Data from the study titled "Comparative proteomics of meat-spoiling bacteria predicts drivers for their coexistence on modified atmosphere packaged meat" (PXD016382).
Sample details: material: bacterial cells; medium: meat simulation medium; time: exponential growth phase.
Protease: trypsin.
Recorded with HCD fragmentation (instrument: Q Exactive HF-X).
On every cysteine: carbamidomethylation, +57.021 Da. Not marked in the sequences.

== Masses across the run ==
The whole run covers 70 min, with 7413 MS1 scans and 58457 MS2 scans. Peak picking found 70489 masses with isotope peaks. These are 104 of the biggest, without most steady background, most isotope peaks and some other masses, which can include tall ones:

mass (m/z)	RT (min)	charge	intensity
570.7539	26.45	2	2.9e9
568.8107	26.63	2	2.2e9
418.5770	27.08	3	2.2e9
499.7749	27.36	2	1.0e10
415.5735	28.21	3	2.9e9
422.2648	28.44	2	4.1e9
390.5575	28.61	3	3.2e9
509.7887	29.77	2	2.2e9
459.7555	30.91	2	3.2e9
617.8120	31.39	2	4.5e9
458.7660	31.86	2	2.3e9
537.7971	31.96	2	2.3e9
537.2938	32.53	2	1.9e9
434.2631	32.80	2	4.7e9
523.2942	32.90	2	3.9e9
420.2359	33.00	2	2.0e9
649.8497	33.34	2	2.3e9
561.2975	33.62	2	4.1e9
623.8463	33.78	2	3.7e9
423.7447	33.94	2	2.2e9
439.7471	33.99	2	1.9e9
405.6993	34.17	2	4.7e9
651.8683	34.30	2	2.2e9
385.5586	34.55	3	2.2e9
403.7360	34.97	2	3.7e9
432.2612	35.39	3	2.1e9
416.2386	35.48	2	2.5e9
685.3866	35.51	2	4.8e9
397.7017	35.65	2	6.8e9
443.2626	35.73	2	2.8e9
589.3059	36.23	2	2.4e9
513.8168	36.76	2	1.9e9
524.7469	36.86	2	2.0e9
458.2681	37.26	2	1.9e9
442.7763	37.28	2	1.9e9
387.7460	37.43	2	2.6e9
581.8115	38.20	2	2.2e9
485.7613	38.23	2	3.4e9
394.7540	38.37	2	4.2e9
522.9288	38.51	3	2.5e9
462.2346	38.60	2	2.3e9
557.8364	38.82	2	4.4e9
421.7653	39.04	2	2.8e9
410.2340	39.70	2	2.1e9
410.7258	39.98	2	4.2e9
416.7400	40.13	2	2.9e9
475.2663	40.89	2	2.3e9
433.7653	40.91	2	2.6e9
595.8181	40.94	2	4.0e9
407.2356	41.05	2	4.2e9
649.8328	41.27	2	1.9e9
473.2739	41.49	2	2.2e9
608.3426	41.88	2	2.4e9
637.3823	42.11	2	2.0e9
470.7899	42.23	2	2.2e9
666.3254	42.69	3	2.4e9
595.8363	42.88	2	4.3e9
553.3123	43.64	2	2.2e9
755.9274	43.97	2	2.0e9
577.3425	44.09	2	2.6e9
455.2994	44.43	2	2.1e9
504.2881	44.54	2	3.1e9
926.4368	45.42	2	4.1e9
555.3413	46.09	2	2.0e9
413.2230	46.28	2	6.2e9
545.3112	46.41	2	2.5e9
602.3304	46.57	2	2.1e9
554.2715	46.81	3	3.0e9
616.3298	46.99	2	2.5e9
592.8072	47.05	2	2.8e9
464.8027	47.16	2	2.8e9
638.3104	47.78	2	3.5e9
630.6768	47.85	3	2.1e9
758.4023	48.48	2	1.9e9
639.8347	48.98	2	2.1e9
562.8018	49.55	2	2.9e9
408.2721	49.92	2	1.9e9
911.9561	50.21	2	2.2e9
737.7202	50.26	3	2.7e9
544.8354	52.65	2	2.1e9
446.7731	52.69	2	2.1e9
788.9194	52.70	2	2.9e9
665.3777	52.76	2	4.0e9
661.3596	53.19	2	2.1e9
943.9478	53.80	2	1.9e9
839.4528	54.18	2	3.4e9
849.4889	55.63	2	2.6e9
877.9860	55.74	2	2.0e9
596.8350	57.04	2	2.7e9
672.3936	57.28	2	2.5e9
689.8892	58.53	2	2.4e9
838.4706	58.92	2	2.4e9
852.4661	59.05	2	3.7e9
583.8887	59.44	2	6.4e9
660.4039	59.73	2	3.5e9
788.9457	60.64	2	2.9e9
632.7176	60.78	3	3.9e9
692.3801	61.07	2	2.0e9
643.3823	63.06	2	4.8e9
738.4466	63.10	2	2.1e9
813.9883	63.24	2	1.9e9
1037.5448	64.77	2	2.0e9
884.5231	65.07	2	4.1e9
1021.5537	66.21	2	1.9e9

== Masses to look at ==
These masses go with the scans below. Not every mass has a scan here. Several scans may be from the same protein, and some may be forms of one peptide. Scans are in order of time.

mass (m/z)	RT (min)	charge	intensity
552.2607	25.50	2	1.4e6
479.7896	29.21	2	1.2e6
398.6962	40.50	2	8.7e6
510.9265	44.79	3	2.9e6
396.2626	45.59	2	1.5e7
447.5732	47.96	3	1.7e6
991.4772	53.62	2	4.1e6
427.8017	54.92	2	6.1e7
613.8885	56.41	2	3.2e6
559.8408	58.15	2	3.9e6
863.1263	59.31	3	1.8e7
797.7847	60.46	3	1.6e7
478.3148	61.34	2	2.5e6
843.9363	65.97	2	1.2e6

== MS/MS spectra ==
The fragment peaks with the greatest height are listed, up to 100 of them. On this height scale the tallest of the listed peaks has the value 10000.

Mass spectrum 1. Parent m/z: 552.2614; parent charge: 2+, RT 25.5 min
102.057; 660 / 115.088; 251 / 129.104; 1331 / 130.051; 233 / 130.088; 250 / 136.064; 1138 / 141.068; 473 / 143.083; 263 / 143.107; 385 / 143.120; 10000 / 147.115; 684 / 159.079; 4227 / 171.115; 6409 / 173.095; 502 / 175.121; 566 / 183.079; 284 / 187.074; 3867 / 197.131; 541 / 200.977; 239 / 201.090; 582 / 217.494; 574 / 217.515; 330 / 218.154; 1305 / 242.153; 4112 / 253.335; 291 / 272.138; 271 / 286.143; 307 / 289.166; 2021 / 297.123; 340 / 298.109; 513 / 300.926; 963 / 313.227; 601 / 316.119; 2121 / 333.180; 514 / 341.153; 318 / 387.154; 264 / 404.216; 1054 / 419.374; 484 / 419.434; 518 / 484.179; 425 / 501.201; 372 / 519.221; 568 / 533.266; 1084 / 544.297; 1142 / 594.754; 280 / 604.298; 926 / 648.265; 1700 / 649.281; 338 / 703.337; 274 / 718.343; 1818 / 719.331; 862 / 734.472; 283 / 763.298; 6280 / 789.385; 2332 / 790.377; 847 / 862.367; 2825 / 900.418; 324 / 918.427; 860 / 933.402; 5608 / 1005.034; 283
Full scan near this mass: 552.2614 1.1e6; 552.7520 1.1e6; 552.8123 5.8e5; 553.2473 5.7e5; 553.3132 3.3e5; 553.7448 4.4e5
Peak annotations: 102.057 immonium E | 143.120 a2 | 171.115 b2 | 175.121 y1 | 242.153 b3 | 272.138 y2-NH3 | 286.143 internal-AVD | 289.166 y2 | 519.221 y4 | 648.265 y5 | 763.298 y6 | 862.367 y7 | 933.402 y8
What it could be:
1) AVAVDEDDNR - 0.99

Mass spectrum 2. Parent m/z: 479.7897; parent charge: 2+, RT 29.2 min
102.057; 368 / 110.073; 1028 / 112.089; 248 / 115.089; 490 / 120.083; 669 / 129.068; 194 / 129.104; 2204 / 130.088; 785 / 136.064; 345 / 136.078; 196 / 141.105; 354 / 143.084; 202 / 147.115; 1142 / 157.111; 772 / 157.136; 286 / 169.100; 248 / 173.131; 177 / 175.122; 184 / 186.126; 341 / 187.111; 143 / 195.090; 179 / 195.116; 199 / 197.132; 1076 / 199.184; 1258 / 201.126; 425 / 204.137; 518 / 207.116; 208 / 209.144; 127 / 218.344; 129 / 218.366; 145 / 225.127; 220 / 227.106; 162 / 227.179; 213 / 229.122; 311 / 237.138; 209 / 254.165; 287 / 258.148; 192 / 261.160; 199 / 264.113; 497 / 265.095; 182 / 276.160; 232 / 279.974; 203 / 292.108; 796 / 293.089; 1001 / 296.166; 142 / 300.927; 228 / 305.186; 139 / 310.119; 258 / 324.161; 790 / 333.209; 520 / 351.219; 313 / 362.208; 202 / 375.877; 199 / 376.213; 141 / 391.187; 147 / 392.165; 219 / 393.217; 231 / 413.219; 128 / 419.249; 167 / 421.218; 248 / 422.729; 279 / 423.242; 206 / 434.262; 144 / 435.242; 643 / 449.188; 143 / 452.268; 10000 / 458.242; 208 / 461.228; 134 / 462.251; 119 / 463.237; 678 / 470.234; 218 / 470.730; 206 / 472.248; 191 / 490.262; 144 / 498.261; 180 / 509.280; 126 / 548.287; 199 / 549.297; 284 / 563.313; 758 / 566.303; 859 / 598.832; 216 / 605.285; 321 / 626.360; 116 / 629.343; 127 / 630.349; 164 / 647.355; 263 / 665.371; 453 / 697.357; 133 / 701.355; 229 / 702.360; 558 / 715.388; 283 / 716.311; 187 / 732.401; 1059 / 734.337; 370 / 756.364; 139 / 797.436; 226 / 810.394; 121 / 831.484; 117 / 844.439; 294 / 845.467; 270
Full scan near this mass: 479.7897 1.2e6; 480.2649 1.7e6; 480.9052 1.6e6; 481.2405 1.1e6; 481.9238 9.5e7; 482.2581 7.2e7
Peak annotations: 129.104 y1-H2O | 130.088 y1-NH3 | 147.115 y1 | 199.184 a2 | 227.179 b2 | 261.160 y2 | 423.242 y7++ | 732.401 y6
What it could be:
1) LIDDKINK - 0.90

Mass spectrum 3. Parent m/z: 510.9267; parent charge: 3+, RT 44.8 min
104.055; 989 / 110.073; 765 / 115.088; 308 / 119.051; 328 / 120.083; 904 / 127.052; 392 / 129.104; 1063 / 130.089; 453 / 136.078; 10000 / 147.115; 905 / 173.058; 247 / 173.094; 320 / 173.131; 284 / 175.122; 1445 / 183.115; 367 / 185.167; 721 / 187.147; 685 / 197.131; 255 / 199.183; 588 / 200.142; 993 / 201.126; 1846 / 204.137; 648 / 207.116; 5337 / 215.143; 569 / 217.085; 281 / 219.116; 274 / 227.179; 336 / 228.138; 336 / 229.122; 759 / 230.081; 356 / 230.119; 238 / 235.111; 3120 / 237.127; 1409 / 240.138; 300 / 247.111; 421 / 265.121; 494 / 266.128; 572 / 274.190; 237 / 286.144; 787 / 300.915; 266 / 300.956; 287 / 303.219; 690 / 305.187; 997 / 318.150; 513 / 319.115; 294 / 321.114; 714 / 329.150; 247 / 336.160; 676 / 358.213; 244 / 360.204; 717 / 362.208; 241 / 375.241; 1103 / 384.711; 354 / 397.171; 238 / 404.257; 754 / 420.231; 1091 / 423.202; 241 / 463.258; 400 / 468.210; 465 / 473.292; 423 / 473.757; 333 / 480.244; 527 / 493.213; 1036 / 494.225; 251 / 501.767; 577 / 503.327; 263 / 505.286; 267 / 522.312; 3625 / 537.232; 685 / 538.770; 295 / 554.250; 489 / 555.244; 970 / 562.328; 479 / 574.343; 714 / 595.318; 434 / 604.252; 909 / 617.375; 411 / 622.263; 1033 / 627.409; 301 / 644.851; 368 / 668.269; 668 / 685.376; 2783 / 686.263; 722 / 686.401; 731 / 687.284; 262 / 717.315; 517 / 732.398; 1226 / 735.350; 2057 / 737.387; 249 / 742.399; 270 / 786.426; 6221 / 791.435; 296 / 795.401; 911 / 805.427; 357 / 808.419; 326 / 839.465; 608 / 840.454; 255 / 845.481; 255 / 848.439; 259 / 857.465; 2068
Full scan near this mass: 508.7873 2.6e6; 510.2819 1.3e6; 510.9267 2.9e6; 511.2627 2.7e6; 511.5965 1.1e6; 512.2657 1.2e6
Peak annotations: 104.055 immonium M | 110.073 immonium H | 129.104 y1-H2O | 130.089 y1-NH3 | 147.115 y1 | 204.137 y2 | 266.128 b2 | 305.187 y3 | 397.171 b3 | 404.257 y4 | 468.210 b4 | 503.327 y5 | 537.232 b5-H2O | 555.244 b5 | 617.375 y6 | 668.269 b6-H2O | 732.398 y7 | 845.481 y8
What it could be:
1) HQMASMIDNVVTGK - 0.90

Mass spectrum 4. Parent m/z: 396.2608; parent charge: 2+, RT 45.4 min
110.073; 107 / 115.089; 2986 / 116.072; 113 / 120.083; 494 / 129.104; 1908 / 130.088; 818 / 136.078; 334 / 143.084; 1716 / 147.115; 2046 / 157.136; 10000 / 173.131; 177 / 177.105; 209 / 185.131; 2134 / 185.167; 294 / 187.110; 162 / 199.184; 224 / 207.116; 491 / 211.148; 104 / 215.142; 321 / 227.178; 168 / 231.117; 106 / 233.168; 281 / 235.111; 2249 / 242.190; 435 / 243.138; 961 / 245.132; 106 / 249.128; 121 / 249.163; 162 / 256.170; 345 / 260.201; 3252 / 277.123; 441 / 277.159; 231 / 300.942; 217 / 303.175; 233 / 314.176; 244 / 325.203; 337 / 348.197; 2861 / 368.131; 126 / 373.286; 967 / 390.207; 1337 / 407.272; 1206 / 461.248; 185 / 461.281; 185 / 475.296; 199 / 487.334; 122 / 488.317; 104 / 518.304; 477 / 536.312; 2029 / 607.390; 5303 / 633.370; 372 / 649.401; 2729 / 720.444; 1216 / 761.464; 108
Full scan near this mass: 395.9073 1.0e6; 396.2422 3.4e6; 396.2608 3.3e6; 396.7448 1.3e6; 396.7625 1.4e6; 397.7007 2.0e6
Peak annotations: 129.104 y1-H2O | 130.088 y1-NH3 | 136.078 immonium Y | 147.115 y1 | 157.136 a2 | 185.131 b2 | 199.184 internal-IL-CO | 207.116 internal-AY-CO | 227.178 internal-IL | 235.111 internal-AY | 242.190 y2-H2O | 249.163 internal-YI-CO | 256.170 b3 | 260.201 y2 | 277.159 internal-YI | 348.197 internal-IAY | 373.286 y3 | 461.281 internal-IAYI | 607.390 y5
What it could be:
1) AIAYILK - 0.65
Probable co-eluting peptide: AAIEFIK (2+, m/z 396.24): 143.084 b2 | 407.272 y3 | 536.312 y4 | 649.401 y5 | 720.444 y6

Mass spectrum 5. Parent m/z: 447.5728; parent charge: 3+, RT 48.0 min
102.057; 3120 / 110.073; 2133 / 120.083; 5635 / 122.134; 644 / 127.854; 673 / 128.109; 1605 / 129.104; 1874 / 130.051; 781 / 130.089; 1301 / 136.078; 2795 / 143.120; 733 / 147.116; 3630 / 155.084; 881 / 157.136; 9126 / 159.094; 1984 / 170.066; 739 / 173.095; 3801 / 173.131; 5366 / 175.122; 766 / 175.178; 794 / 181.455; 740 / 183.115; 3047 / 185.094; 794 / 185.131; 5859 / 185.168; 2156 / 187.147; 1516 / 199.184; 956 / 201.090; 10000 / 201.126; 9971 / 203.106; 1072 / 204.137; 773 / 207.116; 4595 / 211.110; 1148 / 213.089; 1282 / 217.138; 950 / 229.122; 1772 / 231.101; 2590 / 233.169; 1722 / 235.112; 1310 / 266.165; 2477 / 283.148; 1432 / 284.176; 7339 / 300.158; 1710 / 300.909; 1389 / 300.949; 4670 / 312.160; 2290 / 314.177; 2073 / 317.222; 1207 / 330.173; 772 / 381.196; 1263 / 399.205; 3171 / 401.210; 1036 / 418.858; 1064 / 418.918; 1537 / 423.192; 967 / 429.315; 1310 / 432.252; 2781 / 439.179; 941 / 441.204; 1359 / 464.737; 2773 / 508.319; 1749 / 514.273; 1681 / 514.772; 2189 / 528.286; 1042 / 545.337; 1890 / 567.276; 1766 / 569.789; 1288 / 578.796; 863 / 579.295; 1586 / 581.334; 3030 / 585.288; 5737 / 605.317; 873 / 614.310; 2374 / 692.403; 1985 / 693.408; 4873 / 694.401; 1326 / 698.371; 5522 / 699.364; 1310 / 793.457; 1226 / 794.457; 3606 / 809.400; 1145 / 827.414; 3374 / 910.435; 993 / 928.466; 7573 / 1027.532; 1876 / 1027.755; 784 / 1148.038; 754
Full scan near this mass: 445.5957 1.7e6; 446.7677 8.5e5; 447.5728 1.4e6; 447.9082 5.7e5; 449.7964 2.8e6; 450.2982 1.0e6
Peak annotations: 102.057 immonium E | 110.073 immonium H | 129.104 y1-H2O | 130.089 y1-NH3 | 147.116 y1 | 157.136 a2 | 159.094 immonium W | 185.131 b2 | 266.165 y2-H2O | 284.176 y2 | 300.158 internal-AEV | 312.160 internal-EVT-H2O | 314.177 b3 | 330.173 internal-EVT | 381.196 y3-H2O | 399.205 y3 | 401.210 internal-AEVT | 439.179 internal-WDH | 464.737 y7++ | 514.273 y8++ | 567.276 y4-H2O | 569.789 y9-H2O++ | 578.796 y9++ | 585.288 y4 | 605.317 y10-H2O++ | 614.310 y10++ | 698.371 y5 | 809.400 y6-H2O | 827.414 y6 | 928.466 y7 | 1027.532 y8
What it could be:
1) LAEVTELWDHK - 0.99

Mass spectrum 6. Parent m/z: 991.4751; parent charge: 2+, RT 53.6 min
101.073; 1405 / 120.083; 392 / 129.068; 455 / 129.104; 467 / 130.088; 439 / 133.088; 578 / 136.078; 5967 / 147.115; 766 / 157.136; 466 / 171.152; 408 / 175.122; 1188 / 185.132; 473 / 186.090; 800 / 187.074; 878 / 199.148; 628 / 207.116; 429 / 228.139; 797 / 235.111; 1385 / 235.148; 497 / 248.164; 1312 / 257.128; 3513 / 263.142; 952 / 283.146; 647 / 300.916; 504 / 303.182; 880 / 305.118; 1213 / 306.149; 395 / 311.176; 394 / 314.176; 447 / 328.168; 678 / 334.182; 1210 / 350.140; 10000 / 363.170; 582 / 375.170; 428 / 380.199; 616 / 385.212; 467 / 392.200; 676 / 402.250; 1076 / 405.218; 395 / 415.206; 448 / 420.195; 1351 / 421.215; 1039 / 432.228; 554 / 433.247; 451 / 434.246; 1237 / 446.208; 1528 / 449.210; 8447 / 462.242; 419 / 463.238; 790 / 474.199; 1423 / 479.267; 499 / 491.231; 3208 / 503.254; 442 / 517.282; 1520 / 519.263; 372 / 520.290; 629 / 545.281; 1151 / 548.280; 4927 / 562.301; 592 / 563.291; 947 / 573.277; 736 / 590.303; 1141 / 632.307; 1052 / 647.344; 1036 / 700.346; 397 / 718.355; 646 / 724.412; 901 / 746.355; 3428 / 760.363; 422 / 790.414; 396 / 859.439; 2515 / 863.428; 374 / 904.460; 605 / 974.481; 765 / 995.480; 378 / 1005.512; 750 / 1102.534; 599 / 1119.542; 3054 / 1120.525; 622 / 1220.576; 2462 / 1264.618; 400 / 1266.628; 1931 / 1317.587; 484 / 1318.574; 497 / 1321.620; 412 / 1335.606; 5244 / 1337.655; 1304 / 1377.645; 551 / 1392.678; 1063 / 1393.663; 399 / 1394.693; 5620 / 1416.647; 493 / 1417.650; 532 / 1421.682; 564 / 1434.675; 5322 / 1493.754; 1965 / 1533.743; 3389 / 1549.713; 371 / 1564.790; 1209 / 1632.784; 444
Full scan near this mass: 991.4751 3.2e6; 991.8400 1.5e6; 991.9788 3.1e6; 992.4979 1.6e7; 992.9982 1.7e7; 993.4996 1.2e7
Peak annotations: 101.073 immonium Q | 136.078 immonium Y | 171.152 internal-VV-CO | 175.122 y1 | 187.074 b2 | 199.148 internal-VV | 207.116 internal-AY-CO | 228.139 internal-LN | 235.111 internal-AY | 235.148 internal-YV-CO | 263.142 internal-YV | 303.182 y2 | 314.176 internal-VVD | 334.182 internal-AYV | 350.140 b3 | 402.250 y3 | 421.215 a4 | 449.210 b4 | 517.282 y4 | 548.280 b5 | 632.307 y5 | 647.344 b6 | 746.355 y6 | 859.439 y7 | 863.428 b8 | 1220.576 y10 | 1317.587 y11-H2O | 1318.574 y11-NH3 | 1335.606 y11 | 1417.650 y12-NH3 | 1434.675 y12 | 1533.743 y13
What it could be:
1) DAYVVVDTEMLNDDVQR - 0.99

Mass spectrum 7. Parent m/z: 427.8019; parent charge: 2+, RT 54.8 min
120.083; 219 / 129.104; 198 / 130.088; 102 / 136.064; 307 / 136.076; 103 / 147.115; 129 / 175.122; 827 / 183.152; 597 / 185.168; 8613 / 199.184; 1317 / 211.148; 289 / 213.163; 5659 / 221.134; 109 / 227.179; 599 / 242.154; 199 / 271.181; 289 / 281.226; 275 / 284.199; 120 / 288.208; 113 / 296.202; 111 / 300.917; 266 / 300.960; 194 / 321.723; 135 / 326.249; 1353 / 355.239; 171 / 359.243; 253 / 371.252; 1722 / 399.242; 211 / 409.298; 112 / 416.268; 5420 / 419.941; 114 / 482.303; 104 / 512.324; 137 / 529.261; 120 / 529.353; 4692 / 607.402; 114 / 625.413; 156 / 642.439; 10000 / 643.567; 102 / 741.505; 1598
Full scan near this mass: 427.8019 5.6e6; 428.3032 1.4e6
Peak annotations: 175.122 y1 | 185.168 a2 | 199.184 internal-LL-CO | 213.163 b2 | 227.179 internal-LL | 242.154 internal-LGA | 271.181 y2-NH3 | 284.199 internal-LLG | 288.208 y2 | 321.723 y6++ | 326.249 b3 | 355.239 internal-LLGA | 359.243 y3 | 399.242 y4-NH3 | 416.268 y4 | 512.324 y5-NH3 | 529.353 y5 | 625.413 y6-NH3 | 642.439 y6 | 741.505 y7
What it could be:
1) LVLLGALR - 0.99

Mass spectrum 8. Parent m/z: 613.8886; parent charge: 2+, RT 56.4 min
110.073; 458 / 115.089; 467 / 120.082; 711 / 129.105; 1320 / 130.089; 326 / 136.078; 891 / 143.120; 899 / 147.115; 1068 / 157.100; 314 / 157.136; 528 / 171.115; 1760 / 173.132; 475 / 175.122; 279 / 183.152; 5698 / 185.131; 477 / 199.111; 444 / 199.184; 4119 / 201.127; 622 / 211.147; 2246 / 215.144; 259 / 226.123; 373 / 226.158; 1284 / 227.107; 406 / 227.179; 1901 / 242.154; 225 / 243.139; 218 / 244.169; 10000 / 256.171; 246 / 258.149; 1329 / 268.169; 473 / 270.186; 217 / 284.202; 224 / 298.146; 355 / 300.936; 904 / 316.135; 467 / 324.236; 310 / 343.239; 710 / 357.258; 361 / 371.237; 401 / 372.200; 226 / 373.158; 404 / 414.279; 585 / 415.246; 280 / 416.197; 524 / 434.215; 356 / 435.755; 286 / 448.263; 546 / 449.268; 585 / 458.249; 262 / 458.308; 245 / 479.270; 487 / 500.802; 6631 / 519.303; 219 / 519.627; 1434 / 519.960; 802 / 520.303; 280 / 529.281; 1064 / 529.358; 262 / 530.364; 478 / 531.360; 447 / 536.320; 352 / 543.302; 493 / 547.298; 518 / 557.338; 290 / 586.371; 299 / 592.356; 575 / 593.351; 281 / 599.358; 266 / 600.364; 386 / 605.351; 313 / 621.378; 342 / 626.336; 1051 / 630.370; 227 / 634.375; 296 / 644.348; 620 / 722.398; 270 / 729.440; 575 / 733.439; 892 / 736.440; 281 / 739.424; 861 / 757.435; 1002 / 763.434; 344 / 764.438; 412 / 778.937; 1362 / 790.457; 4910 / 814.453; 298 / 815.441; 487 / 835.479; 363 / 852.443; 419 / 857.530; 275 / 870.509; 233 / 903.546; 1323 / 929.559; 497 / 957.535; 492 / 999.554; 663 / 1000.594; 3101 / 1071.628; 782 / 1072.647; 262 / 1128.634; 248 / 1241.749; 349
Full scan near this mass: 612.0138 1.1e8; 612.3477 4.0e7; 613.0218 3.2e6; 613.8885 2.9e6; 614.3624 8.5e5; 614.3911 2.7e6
Peak annotations: 120.082 immonium F | 129.105 y1-H2O | 130.089 y1-NH3 | 143.120 internal-IG-CO | 147.115 y1 | 171.115 internal-IG | 183.152 internal-LP-CO | 199.184 a2 | 211.147 internal-LP | 215.144 internal-TI | 226.158 y2-H2O | 227.179 b2 | 244.169 y2 | 268.169 internal-PIG | 324.236 b3 | 357.258 y3 | 458.308 y4 | 500.802 y9++ | 543.302 internal-PIGFQ | 557.338 y10++ | 586.371 y5 | 644.348 internal-PIGFQT | 733.439 y6 | 790.457 y7 | 903.546 y8 | 1000.594 y9
What it could be:
1) LLPIGFQTIPK - 0.99

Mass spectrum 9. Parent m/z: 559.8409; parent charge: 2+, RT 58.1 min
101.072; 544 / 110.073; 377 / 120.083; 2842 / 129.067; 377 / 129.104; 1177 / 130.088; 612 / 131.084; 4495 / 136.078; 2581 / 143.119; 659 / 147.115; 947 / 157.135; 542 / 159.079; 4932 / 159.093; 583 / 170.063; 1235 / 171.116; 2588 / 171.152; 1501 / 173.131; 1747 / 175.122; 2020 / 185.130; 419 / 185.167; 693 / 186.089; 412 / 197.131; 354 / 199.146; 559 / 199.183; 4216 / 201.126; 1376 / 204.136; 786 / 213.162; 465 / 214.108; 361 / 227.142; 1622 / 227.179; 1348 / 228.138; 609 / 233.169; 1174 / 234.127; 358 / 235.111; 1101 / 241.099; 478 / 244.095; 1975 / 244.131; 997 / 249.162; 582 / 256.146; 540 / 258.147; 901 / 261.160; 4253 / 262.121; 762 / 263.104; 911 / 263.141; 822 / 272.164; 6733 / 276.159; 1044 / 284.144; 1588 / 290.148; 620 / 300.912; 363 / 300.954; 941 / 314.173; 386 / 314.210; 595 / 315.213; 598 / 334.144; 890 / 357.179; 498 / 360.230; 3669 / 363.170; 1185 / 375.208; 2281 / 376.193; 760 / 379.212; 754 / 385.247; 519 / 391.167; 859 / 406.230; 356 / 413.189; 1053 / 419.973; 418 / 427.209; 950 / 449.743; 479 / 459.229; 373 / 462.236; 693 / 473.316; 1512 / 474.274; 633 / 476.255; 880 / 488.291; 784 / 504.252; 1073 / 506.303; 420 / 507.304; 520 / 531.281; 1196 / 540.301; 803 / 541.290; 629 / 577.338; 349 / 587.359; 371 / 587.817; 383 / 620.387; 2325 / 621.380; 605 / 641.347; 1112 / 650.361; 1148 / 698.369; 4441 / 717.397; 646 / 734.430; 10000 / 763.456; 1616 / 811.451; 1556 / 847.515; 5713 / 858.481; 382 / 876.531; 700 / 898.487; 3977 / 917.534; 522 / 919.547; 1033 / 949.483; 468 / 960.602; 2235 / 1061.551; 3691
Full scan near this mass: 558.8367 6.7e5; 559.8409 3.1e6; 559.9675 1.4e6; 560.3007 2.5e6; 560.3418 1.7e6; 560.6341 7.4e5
Peak annotations: 120.083 immonium F | 129.104 y1-H2O | 130.088 y1-NH3 | 131.084 a2 | 147.115 y1 | 157.135 internal-AL-CO | 159.079 b2 | 185.130 internal-AL | 185.167 internal-IV-CO | 199.183 internal-LI-CO | 204.136 y2 | 213.162 internal-IV | 227.179 internal-LI | 228.138 internal-IN | 234.127 internal-NF-CO | 244.131 y3-NH3 | 261.160 y3 | 262.121 internal-NF | 272.164 b3 | 360.230 y4 | 375.208 internal-INF | 385.247 b4 | 473.316 y5 | 488.291 internal-LINF | 620.387 y6 | 717.397 y7-NH3 | 734.430 y7 | 847.515 y8 | 960.602 y9
What it could be:
1) SALINFIVGGK - 0.99
Probable co-eluting peptide: IGADFLYSLGTLHDR (3+, m/z 559.97): 171.116 b2 | 175.122 y1 | 290.148 y2 | 427.209 y3 | 504.252 b5 | 540.301 y4 | 641.347 y5 | 698.369 y6 | 811.451 y7 | 898.487 y8 | 1061.551 y9

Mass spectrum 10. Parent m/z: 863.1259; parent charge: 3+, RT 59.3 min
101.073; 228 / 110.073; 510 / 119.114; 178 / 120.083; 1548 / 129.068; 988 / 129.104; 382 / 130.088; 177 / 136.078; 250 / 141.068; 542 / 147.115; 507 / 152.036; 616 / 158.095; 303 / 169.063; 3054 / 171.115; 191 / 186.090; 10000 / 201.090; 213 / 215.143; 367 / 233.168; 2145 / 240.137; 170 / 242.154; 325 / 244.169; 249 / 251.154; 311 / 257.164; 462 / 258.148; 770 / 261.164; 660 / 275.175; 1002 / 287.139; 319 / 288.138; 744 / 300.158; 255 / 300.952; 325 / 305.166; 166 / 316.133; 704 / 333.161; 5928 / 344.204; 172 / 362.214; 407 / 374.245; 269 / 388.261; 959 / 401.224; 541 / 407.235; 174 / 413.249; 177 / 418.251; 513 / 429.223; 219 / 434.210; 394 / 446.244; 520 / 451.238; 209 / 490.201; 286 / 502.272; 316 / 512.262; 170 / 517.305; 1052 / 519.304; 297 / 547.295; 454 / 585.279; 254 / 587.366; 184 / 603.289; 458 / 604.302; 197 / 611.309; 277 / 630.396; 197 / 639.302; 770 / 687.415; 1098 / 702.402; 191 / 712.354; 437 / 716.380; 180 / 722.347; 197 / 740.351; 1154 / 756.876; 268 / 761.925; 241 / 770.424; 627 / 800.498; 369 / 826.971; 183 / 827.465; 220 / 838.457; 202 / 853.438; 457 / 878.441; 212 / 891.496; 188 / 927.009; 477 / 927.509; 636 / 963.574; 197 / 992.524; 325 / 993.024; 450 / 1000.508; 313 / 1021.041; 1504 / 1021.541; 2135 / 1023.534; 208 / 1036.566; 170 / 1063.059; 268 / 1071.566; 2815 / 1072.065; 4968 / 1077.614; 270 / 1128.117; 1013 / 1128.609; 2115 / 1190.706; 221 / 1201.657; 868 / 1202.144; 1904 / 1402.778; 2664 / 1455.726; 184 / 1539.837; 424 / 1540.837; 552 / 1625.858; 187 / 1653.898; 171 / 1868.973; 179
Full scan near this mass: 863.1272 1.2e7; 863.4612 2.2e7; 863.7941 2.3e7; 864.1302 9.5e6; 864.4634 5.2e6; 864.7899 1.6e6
Peak annotations: 101.073 immonium Q | 110.073 immonium H | 120.083 immonium F | 129.104 y1-H2O | 130.088 y1-NH3 | 136.078 immonium Y | 147.115 y1 | 158.095 a2 | 169.063 b2-NH3 | 171.115 internal-LG | 186.090 b2 | 201.090 internal-AE | 215.143 internal-IT | 233.168 internal-FI-CO | 242.154 internal-IQ | 251.154 internal-LH | 257.164 y2-H2O | 258.148 y2-NH3 | 261.164 internal-FI | 275.175 y2 | 300.158 internal-GIE | 305.166 a3 | 316.133 b3-NH3 | 333.161 b3 | 344.204 internal-FIT-H2O | 362.214 internal-FIT | 388.261 y3 | 418.251 a4 | 429.223 b4-NH3 | 446.244 b4 | 451.238 internal-AELH | 517.305 y4 | 519.304 a5 | 547.295 b5 | 603.289 internal-PDINY | 630.396 y5 | 687.415 y6 | 770.424 y13++ | 800.498 y7 | 826.971 y14++ | 827.465 y14++ 13C | 891.496 y15++ | 927.009 y16++ | 927.509 y16++ 13C | 992.524 y17++ | 993.024 y17++ 13C | 1021.041 y18++ | 1021.541 y18++ 13C | 1063.059 y19-NH3++ | 1071.566 y19++ | 1072.065 y19++ 13C | 1077.614 y9 | 1128.117 y20++ | 1128.609 y20++ 13C | 1190.706 y10 | 1402.778 y12 | 1539.837 y13 | 1540.837 y13 13C
What it could be:
1) GQFITGMAELHPDINYLGIEIQK - 0.99

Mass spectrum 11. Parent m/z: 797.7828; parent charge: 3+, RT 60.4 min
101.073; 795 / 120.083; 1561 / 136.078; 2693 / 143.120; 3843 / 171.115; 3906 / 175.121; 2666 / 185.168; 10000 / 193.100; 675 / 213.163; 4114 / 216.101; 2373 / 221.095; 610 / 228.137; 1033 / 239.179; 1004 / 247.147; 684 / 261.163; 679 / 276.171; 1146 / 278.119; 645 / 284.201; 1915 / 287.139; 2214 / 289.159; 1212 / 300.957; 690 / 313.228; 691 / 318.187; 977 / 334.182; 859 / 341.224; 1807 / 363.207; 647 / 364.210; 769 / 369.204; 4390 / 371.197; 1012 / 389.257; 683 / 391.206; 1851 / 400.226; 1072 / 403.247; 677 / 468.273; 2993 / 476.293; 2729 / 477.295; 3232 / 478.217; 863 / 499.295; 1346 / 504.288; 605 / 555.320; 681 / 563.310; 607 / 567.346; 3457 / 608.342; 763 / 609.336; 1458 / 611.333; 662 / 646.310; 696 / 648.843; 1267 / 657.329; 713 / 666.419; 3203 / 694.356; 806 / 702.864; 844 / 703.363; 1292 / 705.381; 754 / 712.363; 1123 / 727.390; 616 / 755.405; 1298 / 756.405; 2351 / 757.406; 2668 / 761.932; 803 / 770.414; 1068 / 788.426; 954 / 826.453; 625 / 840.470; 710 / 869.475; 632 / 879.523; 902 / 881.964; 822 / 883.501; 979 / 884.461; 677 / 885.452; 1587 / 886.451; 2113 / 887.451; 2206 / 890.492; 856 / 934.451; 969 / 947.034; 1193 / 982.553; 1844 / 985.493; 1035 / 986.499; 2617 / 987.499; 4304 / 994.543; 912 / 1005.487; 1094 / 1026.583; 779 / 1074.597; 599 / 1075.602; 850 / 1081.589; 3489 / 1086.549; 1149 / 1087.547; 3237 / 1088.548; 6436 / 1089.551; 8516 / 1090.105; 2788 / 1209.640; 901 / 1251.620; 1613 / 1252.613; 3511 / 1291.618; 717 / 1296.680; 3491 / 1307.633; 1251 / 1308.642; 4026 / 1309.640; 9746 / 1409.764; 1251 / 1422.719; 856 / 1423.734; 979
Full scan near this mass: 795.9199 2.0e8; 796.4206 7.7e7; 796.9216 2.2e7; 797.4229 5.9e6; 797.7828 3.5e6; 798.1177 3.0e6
Peak annotations: 101.073 immonium Q | 175.121 y1 | 185.168 a2 | 213.163 b2 | 287.139 internal-SQA | 369.204 y3 | 371.197 internal-LQE | 400.226 internal-ISQA | 468.273 y4 | 499.295 b5 | 567.346 y5 | 648.843 y12++ | 666.419 y6 | 705.381 y13++ | 761.932 y14++ | 826.453 y15++ | 869.475 b8 | 879.523 y8 | 881.964 y16-NH3++ | 890.492 y16++ | 947.034 y17++ | 982.553 b9 | 994.543 y9 | 1081.589 y10 | 1090.105 y20++ | 1209.640 y11 | 1296.680 y12 | 1409.764 y13
What it could be:
1) VISQALQELISQSDNVVVVGHR - 0.99

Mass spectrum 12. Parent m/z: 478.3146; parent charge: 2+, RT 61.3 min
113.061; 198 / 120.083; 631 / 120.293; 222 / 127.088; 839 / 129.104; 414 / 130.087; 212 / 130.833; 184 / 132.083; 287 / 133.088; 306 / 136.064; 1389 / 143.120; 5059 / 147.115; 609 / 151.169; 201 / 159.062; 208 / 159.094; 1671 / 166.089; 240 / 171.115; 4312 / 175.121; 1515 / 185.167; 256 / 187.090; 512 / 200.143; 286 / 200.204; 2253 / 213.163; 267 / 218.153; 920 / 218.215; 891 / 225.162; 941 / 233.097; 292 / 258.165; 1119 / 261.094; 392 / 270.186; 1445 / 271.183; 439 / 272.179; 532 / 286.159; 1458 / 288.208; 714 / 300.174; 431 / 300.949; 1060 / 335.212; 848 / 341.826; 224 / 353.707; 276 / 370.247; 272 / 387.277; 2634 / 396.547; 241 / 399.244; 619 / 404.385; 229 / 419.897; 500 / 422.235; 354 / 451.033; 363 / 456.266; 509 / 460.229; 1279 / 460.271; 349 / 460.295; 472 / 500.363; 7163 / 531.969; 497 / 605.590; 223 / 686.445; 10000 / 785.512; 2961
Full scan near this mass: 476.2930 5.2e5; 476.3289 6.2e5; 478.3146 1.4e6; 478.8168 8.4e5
Peak annotations: 143.120 a2 | 159.094 immonium W | 171.115 b2 | 175.121 y1 | 185.167 internal-LV-CO | 213.163 internal-LV | 258.165 internal-VW-CO | 270.186 b3 | 271.183 y2-NH3 | 272.179 internal-WL-CO | 286.159 internal-VW | 288.208 y2 | 300.174 internal-WL | 335.212 y5-NH3++ | 370.247 y3-NH3 | 387.277 y3 | 399.244 internal-LVW | 456.266 b4 | 500.363 y4 | 686.445 y5 | 785.512 y6
What it could be:
1) GLVWLVLR - 0.99

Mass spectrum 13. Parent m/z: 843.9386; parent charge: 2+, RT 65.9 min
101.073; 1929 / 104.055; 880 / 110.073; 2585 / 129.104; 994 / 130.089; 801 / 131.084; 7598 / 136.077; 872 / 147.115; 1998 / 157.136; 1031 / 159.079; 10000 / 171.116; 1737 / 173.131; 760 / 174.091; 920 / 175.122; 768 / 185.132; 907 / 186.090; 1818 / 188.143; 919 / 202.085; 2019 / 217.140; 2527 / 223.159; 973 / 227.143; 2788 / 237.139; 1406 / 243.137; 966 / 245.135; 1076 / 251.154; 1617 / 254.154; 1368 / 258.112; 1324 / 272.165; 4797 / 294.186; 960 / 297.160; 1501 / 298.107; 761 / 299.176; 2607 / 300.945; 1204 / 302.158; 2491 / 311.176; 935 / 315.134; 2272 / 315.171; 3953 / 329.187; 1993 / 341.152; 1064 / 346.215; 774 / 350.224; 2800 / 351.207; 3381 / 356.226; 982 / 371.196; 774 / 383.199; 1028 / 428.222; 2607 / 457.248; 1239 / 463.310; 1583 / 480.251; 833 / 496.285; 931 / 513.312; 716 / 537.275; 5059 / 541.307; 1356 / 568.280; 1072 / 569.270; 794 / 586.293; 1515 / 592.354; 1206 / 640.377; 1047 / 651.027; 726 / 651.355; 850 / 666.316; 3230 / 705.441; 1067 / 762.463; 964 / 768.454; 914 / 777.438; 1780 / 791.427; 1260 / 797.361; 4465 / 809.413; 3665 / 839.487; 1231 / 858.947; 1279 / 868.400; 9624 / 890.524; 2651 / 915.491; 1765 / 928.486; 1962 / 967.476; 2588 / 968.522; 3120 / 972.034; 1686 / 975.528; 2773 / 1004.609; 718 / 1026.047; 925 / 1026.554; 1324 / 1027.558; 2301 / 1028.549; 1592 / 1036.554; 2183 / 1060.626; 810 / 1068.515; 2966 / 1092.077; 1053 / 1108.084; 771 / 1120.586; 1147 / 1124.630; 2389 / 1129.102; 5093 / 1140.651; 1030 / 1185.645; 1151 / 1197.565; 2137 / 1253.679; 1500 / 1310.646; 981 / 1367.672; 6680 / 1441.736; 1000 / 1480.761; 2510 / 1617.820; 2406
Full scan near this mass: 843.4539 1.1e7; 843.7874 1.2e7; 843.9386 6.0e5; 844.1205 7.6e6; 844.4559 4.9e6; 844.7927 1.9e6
Peak annotations: 104.055 immonium M | 175.122 y1 | 217.140 a2 | 245.135 b2 | 302.158 b3 | 768.454 y6 | 839.487 y7 | 1124.630 y10 | 1253.679 y11 | 1367.672 y12-NH3 | 1441.736 y13
What it could be:
1) MLGMEGVEASFVLFR at M+1 - 0.90

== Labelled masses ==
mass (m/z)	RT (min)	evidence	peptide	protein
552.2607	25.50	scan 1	AVAVDEDDNR	Putative endonuclease Z1 domain-containing protein (A0A1D2LAA9)
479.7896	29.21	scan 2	LIDDKINK	Uncharacterized protein (A0A2X0QH18)
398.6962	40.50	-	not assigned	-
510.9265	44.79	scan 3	HQMASMIDNVVTGK	Uncharacterized protein (A0A2X0QH18)
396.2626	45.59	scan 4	AIAYILK (uncertain)	glsA, if the peptide is right
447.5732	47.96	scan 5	LAEVTELWDHK	yqgQ
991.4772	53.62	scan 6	DAYVVVDTEMLNDDVQR	cdnD
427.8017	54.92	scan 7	LVLLGALR	yqgQ
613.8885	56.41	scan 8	LLPIGFQTIPK	Putative endonuclease Z1 domain-containing protein (A0A1D2LAA9)
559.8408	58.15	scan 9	SALINFIVGGK	Putative endonuclease Z1 domain-containing protein (A0A1D2LAA9)
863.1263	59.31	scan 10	GQFITGMAELHPDINYLGIEIQK	trmB
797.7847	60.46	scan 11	VISQALQELISQSDNVVVVGHR	cdnD
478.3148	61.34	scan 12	GLVWLVLR	Putative endonuclease Z1 domain-containing protein (A0A1D2LAA9)
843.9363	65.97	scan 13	MLGMEGVEASFVLFR at M+1	cdnD

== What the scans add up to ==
- Scans 1, 8, 9 and 12: 4 peptides of Putative endonuclease Z1 domain-containing protein (CNY62_12600, A0A1D2LAA9). These scans cover residues 301-311, 553-563, 584-593 and 643-650 of its 730 residues.
- Scans 2 and 3: 2 peptides of Uncharacterized protein (BTBSAS_80040, A0A2X0QH18). These scans cover residues 129-142 and 200-207 of its 207 residues.
- Scans 5 and 7: 2 peptides of DUF910 domain-containing protein (yqgQ, A0A1D2KQ53). These scans cover residues 31-41 and 53-60 of its 73 residues.
- Scans 6, 11 and 13: 3 peptides of Cyclic-di-AMP phosphodiesterase (cdnD, A0A1D2KFL5). These scans cover residues 327-348, 371-387 and 583-597 of its 659 residues.